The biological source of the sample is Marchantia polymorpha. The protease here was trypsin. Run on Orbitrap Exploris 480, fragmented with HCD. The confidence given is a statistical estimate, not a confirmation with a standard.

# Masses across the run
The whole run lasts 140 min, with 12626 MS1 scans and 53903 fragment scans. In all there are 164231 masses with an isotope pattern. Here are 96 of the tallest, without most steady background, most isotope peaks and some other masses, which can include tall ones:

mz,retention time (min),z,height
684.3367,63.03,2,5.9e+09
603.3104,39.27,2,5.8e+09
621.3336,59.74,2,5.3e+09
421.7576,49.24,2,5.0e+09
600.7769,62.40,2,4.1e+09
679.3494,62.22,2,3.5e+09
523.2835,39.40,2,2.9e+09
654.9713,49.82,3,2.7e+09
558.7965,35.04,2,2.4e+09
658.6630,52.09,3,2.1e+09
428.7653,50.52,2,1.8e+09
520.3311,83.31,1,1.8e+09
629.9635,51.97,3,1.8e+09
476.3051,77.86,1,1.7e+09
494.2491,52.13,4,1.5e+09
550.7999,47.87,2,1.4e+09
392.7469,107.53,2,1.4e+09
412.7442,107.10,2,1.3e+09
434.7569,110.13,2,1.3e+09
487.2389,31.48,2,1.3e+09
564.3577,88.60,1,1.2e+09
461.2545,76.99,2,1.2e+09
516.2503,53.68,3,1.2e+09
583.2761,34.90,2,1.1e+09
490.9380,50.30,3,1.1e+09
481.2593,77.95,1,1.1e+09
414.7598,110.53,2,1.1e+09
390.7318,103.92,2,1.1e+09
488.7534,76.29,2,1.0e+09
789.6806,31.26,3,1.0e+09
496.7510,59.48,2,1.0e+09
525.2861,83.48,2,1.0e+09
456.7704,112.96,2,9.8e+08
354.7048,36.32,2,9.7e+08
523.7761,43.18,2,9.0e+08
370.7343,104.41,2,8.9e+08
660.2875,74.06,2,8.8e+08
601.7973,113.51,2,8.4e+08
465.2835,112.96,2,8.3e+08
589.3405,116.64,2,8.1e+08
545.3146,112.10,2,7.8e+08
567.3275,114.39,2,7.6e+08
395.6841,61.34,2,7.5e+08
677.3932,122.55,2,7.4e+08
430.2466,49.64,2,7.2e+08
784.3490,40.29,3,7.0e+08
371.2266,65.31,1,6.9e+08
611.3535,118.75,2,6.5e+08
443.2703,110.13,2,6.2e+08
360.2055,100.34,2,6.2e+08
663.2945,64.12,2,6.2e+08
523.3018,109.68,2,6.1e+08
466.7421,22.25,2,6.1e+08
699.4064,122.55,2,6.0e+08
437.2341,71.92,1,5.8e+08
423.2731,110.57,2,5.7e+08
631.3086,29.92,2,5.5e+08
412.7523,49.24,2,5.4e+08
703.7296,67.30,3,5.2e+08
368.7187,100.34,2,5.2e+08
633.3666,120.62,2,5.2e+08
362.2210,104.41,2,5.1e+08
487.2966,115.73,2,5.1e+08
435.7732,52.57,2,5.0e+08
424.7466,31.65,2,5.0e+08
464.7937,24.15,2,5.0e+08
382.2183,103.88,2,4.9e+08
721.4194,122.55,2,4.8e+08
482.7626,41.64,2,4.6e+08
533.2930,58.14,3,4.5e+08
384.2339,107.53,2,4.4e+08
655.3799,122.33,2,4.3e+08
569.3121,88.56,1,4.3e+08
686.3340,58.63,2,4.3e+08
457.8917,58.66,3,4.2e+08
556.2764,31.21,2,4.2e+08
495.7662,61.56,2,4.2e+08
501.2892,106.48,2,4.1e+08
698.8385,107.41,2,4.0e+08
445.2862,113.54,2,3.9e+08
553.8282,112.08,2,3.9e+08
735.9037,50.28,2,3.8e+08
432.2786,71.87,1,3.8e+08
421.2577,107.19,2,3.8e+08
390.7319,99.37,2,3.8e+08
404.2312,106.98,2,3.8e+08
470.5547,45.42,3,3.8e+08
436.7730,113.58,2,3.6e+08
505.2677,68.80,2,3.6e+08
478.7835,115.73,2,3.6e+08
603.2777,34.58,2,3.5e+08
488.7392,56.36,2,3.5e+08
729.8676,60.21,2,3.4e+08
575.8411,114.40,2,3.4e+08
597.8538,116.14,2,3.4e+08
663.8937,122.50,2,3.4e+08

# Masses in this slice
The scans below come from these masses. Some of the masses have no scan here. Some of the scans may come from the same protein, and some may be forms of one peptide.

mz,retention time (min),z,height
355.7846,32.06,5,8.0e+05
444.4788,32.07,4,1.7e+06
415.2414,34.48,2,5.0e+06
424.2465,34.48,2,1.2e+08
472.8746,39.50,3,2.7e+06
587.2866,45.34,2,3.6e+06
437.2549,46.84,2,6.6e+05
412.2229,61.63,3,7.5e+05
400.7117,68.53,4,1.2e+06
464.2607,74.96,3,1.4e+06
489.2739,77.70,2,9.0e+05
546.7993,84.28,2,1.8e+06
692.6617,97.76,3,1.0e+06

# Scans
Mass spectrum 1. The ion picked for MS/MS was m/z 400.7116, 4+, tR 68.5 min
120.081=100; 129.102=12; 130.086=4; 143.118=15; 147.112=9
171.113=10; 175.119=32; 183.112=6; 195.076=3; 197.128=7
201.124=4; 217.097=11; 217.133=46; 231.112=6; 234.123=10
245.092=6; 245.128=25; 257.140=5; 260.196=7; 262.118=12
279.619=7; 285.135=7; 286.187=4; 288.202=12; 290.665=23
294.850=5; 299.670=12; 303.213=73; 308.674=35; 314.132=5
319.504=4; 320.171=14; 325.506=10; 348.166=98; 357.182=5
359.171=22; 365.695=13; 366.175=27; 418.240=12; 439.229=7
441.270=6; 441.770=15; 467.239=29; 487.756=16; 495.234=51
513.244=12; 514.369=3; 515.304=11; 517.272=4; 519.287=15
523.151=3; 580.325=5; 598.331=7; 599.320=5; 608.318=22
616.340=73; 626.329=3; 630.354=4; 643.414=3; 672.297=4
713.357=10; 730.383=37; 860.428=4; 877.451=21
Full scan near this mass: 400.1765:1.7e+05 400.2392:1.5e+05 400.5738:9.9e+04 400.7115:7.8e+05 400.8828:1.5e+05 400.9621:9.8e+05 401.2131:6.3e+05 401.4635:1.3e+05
Assigned peaks: Imm-F (120.081), b3-H2O+ (348.166), y5+ (616.340), y2+ (303.213), b4-H2O+ (495.234), PF-CO internal (217.133), y6+ (730.383), y5++ (308.674), y1+ (175.119), b3+ (366.175), PF internal (245.128), b5-H2O+ (608.318), PFN internal (359.171), y7+ (877.451), y8++ (487.756), y4+ (519.287), y6++ (365.695), y5-H2O++ (299.670), FN internal (262.118), b4+ (513.244), y3+ (418.240), b12++ (713.357), y8+++ (325.506), FN-CO internal (234.123), HF internal (285.135), y5-H2O+ (598.331), y7++ (439.229), PTD internal (314.132), y6-NH3++ (357.182), HF-CO internal (257.140), y7-NH3+ (860.428), PFNPTD internal (672.297), a2+ (201.124), y2-NH3+ (286.187), b5+ (626.329)
Sequences that fit:
- EVHFLPFNPTDKR, 0.99

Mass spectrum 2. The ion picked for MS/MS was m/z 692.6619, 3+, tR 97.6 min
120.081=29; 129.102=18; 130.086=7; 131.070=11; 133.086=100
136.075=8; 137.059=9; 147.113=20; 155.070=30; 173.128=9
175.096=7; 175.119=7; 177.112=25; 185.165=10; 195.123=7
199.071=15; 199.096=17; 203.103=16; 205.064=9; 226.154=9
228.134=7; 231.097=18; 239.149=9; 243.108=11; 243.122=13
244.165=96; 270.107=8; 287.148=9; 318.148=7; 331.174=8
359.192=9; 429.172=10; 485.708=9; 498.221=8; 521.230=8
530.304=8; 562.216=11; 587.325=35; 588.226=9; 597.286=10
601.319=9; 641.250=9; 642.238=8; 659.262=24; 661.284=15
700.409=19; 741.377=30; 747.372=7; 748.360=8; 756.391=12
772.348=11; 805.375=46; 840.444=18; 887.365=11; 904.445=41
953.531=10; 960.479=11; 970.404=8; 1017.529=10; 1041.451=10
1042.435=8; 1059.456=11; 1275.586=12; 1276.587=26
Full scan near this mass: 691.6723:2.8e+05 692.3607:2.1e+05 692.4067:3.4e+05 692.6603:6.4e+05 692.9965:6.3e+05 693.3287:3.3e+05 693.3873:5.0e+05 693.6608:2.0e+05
Assigned peaks: y2+ (244.165), y7+ (805.375), y8+ (904.445), y7-CH4SO+ (741.377), b6+ (659.262), y1+ (147.113), y8-CH4SO+ (840.444), y1-H2O+ (129.102), b2+ (231.097), a2+ (203.103), b8+ (887.365), b7+ (772.348), b10+ (1059.456), y9+ (1017.529), y9-CH4SO+ (953.531), NQDA internal (429.172), b10-H2O+ (1041.451), y3+ (359.192), y2-H2O+ (226.154), b6-H2O+ (641.250), y5+ (601.319), b5+ (588.226), b6-NH3+ (642.238), b10-NH3+ (1042.435), y6+ (748.360), b9-H2O+ (970.404), y1-NH3+ (130.086), GM(ox)L internal (318.148)
Sequences that fit:
- TENQDAIDTAIVGM(ox)LEDPK, 0.99

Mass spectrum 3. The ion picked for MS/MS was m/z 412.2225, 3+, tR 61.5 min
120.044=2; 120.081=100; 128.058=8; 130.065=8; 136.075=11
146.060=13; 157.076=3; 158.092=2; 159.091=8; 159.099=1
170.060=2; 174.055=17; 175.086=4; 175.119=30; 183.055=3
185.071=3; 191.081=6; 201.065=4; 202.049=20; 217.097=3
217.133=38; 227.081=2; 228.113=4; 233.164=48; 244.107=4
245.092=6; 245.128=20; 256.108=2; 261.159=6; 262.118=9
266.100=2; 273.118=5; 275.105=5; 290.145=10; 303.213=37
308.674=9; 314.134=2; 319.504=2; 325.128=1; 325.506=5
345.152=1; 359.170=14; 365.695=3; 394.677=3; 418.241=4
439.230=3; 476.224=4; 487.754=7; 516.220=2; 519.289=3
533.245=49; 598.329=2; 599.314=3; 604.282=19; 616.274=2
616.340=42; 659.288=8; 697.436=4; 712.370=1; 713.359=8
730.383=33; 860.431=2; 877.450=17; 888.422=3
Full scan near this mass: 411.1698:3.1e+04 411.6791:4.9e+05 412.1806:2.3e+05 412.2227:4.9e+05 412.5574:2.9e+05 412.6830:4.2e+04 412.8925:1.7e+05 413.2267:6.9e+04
Compared with scan 1, this peptide measures about 365.17 Da lighter. Shared peaks include scan 1's y5+, y5++, y6+, y6++, y7+, y7++, y8++ and y8+++. Moved by the same mass: scan 1's b5+ to 261.159 (b2+ here).
Assigned peaks: Imm-F (120.081), a2+ (233.164), y5+ (616.340), PF-CO internal (217.133), y2+ (303.213), y6+ (730.383), y1+ (175.119), PF internal (245.128), y7+ (877.450), PFN internal (359.170), y5++ (308.674), FN internal (262.118), y6-NH3+ (713.359), y8++ (487.754), b2+ (261.159), y8+++ (325.506), y3+ (418.241), y6++ (365.695), y4+ (519.289), y5-NH3+ (599.314), y7++ (439.230), y1-NH3+ (158.092), y7-NH3+ (860.431), PTD internal (314.134), y5-H2O+ (598.329), y6-H2O+ (712.370)
Sequences that fit:
- FLPFNPTDKR, 0.99

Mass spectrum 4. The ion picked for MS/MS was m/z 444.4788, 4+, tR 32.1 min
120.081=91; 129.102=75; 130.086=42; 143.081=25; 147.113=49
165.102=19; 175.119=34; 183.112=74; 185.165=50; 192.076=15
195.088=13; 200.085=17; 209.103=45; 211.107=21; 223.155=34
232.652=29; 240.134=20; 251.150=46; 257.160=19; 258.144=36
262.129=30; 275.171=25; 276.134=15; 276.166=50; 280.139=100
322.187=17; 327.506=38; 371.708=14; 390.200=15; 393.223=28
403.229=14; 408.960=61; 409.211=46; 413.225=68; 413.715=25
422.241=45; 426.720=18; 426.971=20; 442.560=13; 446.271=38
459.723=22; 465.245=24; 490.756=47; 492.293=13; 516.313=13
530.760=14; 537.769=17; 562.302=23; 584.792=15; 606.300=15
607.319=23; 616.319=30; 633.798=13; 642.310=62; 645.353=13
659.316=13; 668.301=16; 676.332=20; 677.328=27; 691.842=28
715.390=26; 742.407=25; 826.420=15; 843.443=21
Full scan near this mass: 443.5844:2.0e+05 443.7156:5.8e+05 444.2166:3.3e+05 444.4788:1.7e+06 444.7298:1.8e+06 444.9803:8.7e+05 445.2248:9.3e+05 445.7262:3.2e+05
Assigned peaks: b3+ (280.139), Imm-F (120.081), y1-H2O+ (129.102), y11++ (642.310), y14++++ (408.960), y1+ (147.113), y8++ (490.756), HL internal (251.150), y14++++ isotope (409.211), AH internal (209.103), y3+ (422.241), y1-NH3+ (130.086), y8+++ (327.506), y2-NH3+ (258.144), HL-CO internal (223.155), y5+ (616.319), b3-H2O+ (262.129), b4+ (393.223), y12++ (691.842), y6+ (715.390), b2+ (143.081), y7-NH3++ (413.715), y2+ (275.171), HLVD internal (465.245), b6+ (607.319), y7+ (843.443), y15++++ isotope (426.971), y2-H2O+ (257.160), y15++++ (426.720), AHL internal (322.187), y10++ (584.792), y7-NH3+ (826.420), FQ internal (276.134), y10+++ (390.200), b10++ (530.760), y11-NH3++ (633.798), GH internal (195.088), b5+ (492.293)
Sequences that fit:
- AAHLVDSTHQVGHFQK, 0.99

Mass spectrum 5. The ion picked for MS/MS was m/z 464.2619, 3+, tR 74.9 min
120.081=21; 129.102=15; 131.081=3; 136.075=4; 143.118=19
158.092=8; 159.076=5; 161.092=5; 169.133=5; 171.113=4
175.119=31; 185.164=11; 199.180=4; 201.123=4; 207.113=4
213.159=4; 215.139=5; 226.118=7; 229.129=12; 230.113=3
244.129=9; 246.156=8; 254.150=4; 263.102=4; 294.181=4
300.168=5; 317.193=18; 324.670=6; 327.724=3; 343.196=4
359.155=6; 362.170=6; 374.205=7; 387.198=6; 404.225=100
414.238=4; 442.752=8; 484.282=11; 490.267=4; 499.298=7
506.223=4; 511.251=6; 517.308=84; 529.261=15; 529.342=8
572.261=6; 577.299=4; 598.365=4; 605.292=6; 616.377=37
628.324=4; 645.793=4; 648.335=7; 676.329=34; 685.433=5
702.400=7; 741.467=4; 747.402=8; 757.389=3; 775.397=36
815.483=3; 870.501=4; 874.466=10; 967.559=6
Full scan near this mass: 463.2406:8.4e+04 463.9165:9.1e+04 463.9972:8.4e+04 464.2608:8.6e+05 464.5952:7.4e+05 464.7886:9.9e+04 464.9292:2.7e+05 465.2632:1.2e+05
Assigned peaks: y4+ (404.225), y5+ (517.308), y6+ (616.377), b7+ (775.397), b6+ (676.329), y1+ (175.119), Imm-F (120.081), a2+ (143.118), y3+ (317.193), b5+ (529.261), y2-NH3+ (229.129), VL-CO internal (185.164), b8+ (874.466), DK internal (244.129), a7+ (747.402), y1-NH3+ (158.092), y2+ (246.156), a6+ (648.335), y5-H2O+ (499.298), b5-H2O+ (511.251), DFV internal (362.170), DKD internal (359.155), y4-NH3+ (387.198), SA internal (159.076), y3-NH3+ (300.168), DF internal (263.102), DKDF internal (506.223), VL internal (213.159), b2+ (171.113), b4+ (414.238), y6-H2O+ (598.365), LSAA internal (343.196), LS internal (201.123), KDFV internal (490.267), SAA internal (230.113), SA-CO internal (131.081), b7-H2O+ (757.389)
Sequences that fit:
- GIDKDFVVLSAAR, 0.99

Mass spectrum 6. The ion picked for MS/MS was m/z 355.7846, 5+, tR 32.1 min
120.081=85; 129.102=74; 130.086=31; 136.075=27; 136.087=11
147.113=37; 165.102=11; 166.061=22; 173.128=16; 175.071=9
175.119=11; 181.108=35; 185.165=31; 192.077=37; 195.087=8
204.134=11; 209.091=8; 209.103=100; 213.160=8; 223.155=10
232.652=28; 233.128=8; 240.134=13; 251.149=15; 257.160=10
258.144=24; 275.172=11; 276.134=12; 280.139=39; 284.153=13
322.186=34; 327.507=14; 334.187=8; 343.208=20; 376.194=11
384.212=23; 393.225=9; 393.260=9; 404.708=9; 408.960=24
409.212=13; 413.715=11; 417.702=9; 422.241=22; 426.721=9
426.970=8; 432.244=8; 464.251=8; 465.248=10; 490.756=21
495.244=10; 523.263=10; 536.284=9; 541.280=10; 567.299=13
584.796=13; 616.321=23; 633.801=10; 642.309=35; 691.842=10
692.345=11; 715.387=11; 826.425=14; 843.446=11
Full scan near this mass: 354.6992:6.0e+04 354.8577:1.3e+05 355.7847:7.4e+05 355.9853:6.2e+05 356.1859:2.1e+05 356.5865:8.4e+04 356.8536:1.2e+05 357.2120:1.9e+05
The same neutral mass as scan 4, in a different charge state and at about the same time. Shared peaks include that scan's y5+, y6+, y7+, y8++, y8+++, y10++, y11++ and y12++.
Assigned peaks: Imm-F (120.081), y1-H2O+ (129.102), b3+ (280.139), y1+ (147.113), y11++ (642.309), AHL internal (322.186), y1-NH3+ (130.086), y2-NH3+ (258.144), y5+ (616.321), y3+ (422.241), y8++ (490.756), y7-NH3+ (826.425), y8+++ (327.507), y10++ (584.796), y6+ (715.387), y7-NH3++ (413.715), y2+ (275.172), y12++ isotope (692.345), y7+ (843.446), y11-NH3++ (633.801), y2-H2O+ (257.160), y12++ (691.842), y9++ (541.280), HLVD internal (465.248), b4+ (393.225)
Sequences that fit:
- AAHLVDSTHQVGHFQK, 0.98

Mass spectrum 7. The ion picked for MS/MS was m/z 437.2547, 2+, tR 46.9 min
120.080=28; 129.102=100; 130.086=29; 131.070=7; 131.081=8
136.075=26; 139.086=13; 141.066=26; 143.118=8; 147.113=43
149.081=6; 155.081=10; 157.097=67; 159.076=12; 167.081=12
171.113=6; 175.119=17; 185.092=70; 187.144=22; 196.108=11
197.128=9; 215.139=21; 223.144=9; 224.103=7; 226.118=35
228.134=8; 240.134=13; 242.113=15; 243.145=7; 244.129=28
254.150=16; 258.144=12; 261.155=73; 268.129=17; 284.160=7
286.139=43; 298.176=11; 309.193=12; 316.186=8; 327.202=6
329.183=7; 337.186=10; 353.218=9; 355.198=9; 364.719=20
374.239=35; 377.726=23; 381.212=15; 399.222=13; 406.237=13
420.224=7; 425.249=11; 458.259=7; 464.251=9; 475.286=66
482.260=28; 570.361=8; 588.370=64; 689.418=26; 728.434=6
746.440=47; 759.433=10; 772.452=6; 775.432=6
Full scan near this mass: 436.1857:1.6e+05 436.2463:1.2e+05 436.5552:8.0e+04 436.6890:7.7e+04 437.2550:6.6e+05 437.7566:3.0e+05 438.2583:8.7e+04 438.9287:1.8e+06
Assigned peaks: y1-H2O+ (129.102), y2+ (261.155), b2+ (185.092), a2+ (157.097), y4+ (475.286), y5+ (588.370), y7+ (746.440), b3+ (286.139), y1+ (147.113), y3+ (374.239), y1-NH3+ (130.086), b5-H2O+ (482.260), y2-NH3+ (244.129), GT-H2O internal (141.066), y6+ (689.418), TL-CO internal (187.144), TL internal (215.139), y7-H2O++ (364.719), b3-H2O+ (268.129), b4-H2O+ (381.212), b4+ (399.222), GT internal (159.076), b2-H2O+ (167.081), a3+ (258.144), TLT-H2O internal (298.176), TL-H2O internal (197.128), GT-CO internal (131.081), LN internal (228.134), y5-H2O+ (570.361), TLT internal (316.186), y4-NH3+ (458.259), y2-H2O+ (243.145), TLN internal (329.183), y7-H2O+ (728.434)
Sequences that fit:
- (+26)-TGTLTLNK, 0.90

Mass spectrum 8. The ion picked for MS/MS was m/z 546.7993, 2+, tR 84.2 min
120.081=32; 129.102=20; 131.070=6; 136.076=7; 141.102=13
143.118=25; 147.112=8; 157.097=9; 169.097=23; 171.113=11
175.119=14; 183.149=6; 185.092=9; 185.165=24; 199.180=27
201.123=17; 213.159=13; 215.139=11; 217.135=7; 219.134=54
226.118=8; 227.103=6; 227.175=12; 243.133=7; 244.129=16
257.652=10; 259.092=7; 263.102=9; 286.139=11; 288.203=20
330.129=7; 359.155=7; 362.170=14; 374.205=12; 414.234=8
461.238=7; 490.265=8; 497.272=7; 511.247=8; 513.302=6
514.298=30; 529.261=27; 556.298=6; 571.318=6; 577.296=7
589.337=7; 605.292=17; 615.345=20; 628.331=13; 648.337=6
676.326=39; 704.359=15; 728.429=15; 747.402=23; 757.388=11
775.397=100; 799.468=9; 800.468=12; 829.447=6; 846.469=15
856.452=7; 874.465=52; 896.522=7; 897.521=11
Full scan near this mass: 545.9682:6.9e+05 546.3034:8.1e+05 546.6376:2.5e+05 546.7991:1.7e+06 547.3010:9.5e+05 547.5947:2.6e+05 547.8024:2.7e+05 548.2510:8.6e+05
Relative to scan 5, this peptide measures about 298.18 Da lighter. Recurring here: that scan's b2+, b4+, b5+, b6+, b7+ and b8+. Shifted by that mass: that scan's y5+ to 219.134 (y2+ here).
Assigned peaks: b7+ (775.397), y2+ (219.134), b8+ (874.465), b6+ (676.326), Imm-F (120.081), b5+ (529.261), a2+ (143.118), VL-CO internal (185.165), a7+ (747.402), y2-H2O+ (201.123), DK internal (244.129), a8+ (846.469), DFV internal (362.170), VL internal (213.159), b2+ (171.113), b3+ (286.139), b7-H2O+ (757.388), DF internal (263.102), b5-H2O+ (511.247), KDFV internal (490.265), b4+ (414.234), DFVV internal (461.238), b8-H2O+ (856.452), DKD internal (359.155), a6+ (648.337)
Sequences that fit:
- GIDKDFVVLS, 0.99

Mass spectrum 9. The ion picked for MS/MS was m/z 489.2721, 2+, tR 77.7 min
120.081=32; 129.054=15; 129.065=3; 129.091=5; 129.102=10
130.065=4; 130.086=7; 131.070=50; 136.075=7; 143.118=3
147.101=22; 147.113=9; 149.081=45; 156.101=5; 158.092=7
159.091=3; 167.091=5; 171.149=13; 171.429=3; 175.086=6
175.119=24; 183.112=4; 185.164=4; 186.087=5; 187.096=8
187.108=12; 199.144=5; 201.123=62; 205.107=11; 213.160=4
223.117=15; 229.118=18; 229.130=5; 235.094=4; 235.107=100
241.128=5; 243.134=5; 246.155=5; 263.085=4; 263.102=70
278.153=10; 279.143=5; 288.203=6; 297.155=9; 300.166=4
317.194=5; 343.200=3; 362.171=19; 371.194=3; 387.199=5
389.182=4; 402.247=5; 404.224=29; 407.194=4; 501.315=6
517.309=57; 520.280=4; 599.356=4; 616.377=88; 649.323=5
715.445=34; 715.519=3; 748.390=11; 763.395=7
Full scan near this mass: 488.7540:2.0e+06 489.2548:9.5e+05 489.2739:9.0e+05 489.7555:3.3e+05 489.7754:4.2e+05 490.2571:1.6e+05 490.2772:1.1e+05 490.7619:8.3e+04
Compared with scan 5, this peptide measures about 413.23 Da lighter. Recurring here: that scan's y1+, y2+, y3+, y4+, y5+ and y6+. Moved by the same mass: that scan's b6+ to 263.102 (b2+ here), b7+ to 362.171 (b3+ here).
Assigned peaks: a2+ (235.107), y6+ (616.377), b2+ (263.102), LS internal (201.123), y5+ (517.309), y7+ (715.445), Imm-F (120.081), y4+ (404.224), y1+ (175.119), b3+ (362.171), VV-CO internal (171.149), y1-NH3+ (158.092), y3+ (317.194), VV internal (199.144), y4-NH3+ (387.199), y2-NH3+ (229.130), y2+ (246.155), LS-H2O internal (183.112), y6-NH3+ (599.356), y3-NH3+ (300.166), VL-CO internal (185.164), VL internal (213.160)
Sequences that fit:
- DFVVLSAAR, 0.99

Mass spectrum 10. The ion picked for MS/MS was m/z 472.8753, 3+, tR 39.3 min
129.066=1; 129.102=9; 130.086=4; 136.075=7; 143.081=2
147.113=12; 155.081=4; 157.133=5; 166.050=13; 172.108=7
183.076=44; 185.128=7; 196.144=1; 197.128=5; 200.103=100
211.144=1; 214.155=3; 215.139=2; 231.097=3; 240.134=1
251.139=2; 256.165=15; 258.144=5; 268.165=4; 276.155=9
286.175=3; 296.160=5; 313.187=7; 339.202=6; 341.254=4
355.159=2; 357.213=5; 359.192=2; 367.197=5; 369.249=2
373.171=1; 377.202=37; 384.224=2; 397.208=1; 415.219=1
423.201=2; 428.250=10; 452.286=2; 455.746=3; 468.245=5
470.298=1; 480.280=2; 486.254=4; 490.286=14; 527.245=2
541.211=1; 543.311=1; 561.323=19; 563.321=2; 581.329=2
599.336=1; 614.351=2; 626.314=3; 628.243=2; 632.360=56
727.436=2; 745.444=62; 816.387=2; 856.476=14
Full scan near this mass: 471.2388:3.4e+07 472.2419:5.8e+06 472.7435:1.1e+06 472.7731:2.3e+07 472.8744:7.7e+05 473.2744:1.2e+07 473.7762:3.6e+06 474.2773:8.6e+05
Assigned peaks: y1+ (147.113), y1-H2O+ (129.102), Imm-Y (136.075), y1-NH3+ (130.086), b6+ (626.314), y6+ (628.243), b5+ (527.245), y5+ (541.211)
Sequences that fit:
- KPGDEVYSGSTC(mmts)K, 0.90
Likely interfering peptide: AQIAAITEK, 2+, precursor 472.77. Ions: b2+ (200.103), y2+ (276.155), b3+ (313.187), y3+ (377.202), b4+ (384.224), y4+ (490.286), y5+ (561.323), y6+ (632.360), y7+ (745.444)

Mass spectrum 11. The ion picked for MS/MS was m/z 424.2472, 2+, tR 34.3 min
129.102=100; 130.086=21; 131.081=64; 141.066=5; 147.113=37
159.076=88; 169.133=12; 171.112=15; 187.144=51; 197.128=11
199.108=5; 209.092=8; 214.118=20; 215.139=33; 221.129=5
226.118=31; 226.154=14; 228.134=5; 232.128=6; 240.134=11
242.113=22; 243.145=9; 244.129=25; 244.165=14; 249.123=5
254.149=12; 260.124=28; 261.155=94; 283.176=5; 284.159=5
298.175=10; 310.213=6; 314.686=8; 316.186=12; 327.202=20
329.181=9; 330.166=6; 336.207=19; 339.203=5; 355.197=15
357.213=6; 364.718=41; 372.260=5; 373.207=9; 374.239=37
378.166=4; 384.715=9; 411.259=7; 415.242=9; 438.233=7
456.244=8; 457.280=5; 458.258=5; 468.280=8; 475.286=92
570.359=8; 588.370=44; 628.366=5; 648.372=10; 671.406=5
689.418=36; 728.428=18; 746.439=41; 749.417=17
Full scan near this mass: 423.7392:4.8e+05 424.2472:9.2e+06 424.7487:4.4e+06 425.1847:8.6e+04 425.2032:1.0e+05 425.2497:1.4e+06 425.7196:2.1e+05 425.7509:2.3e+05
Against scan 7, the neutral mass is about 26.01 Da lighter. Shared peaks include that scan's y1+, y2+, y3+, y4+, y5+, y6+ and y7+. Moved by the same mass: scan 7's b2+ to 159.076, b3+ to 260.124, b4+ to 373.207.
Assigned peaks: y1-H2O+ (129.102), y2+ (261.155), y4+ (475.286), b2+ (159.076), a2+ (131.081), TL-CO internal (187.144), y5+ (588.370), y7+ (746.439), y7-H2O++ (364.718), y3+ (374.239), y1+ (147.113), y6+ (689.418), TL internal (215.139), b3+ (260.124), y2-NH3+ (244.129), b3-H2O+ (242.113), y1-NH3+ (130.086), y6-H2O++ (336.207), y7-H2O+ (728.428), b4-H2O+ (355.197), TLT internal (316.186), TL-H2O internal (197.128), TLT-H2O internal (298.175), b4+ (373.207), precursor-H2O++ (415.242), y2-H2O+ (243.145), TLN internal (329.181), b5-H2O+ (456.244), y5-H2O+ (570.359), y3-NH3+ (357.213), a3+ (232.128), b2-H2O+ (141.066), y4-NH3+ (458.258), LN internal (228.134), y6-H2O+ (671.406), y4-H2O+ (457.280)
Sequences that fit:
- TGTLTLNK, 0.99

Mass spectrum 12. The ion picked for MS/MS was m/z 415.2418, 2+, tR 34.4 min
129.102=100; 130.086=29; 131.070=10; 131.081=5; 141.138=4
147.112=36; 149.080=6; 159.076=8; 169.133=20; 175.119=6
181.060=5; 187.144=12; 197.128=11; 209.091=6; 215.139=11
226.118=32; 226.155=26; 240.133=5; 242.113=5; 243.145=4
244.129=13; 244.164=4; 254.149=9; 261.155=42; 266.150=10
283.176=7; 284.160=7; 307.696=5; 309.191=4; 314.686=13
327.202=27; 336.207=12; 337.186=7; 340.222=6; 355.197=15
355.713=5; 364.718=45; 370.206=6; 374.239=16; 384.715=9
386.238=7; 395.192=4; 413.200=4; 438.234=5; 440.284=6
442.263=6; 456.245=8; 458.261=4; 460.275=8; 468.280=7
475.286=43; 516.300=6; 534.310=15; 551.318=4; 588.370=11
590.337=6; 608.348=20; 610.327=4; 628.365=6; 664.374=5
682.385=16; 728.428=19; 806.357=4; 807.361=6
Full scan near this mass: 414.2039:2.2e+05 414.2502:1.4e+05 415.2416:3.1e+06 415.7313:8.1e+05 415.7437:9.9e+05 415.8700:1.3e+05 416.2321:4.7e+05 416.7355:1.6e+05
Compared with scan 11, the neutral mass is about 18.01 Da lighter. The peaks in common include that scan's b2+, y1+, y2+, y3+, y4+ and y5+. Shifted by that mass: scan 11's b3+ to 242.113, b4+ to 355.197, y7+ to 728.428.
Assigned peaks: y1-H2O+ (129.102), y7++ (364.718), y4+ (475.286), y2+ (261.155), y1+ (147.112), y1-NH3+ (130.086), y6-H2O++ (327.202), T(-h2o)L-CO internal (169.133), y7+ (728.428), y3+ (374.239), b4+ (355.197), y2-NH3+ (244.129), LT-CO internal (187.144), y6++ (336.207), T(-h2o)L internal (197.128), y5+ (588.370), LT internal (215.139), GT(-h2o)L internal (254.149), b2+ (159.076), b5+ (456.245), b4-H2O+ (337.186), LTLN internal (442.263), y7-H2O++ (355.713), b5-H2O+ (438.234), b3+ (242.113), a2+ (131.081), b6-H2O+ (551.318), y4-NH3+ (458.261), y2-H2O+ (243.145)
Sequences that fit:
- TGT(-h2o)LTLNK, 0.90

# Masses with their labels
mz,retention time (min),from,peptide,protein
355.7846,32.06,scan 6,AAHLVDSTHQVGHFQK,Plasma membrane ATPase (A0AAF6B024)
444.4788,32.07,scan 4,AAHLVDSTHQVGHFQK,Plasma membrane ATPase (A0AAF6B024)
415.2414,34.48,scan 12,TGT(-h2o)LTLNK,Plasma membrane ATPase (A0AAF6B024)
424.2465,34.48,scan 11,TGTLTLNK,Plasma membrane ATPase (A0AAF6B024)
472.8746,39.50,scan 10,KPGDEVYSGSTC(mmts)K,Plasma membrane ATPase (A0AAF6B024)
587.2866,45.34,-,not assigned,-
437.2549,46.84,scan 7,(+26)-TGTLTLNK,Plasma membrane ATPase (A0AAF6B024)
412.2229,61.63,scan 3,FLPFNPTDKR,Plasma membrane ATPase (A0AAF6B024)
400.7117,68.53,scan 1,EVHFLPFNPTDKR,Plasma membrane ATPase (A0AAF6B024)
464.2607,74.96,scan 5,GIDKDFVVLSAAR,Plasma membrane ATPase (A0AAF6B024)
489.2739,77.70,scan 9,DFVVLSAAR,Plasma membrane ATPase (A0AAF6B024)
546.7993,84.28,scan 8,GIDKDFVVLS,Plasma membrane ATPase (A0AAF6B024)
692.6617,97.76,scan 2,TENQDAIDTAIVGM(ox)LEDPK,Plasma membrane ATPase (A0AAF6B024)

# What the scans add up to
- Scans 1, 2, 3, 4, 5, 6, 7, 8, 9, 10, 11 and 12: 9 peptides of Plasma membrane ATPase (Mp_3g12390, A0AAF6B024). These scans cover residues 195-207, 227-242, 335-342, 356-368, 372-390 and 398-410 of its 952 residues.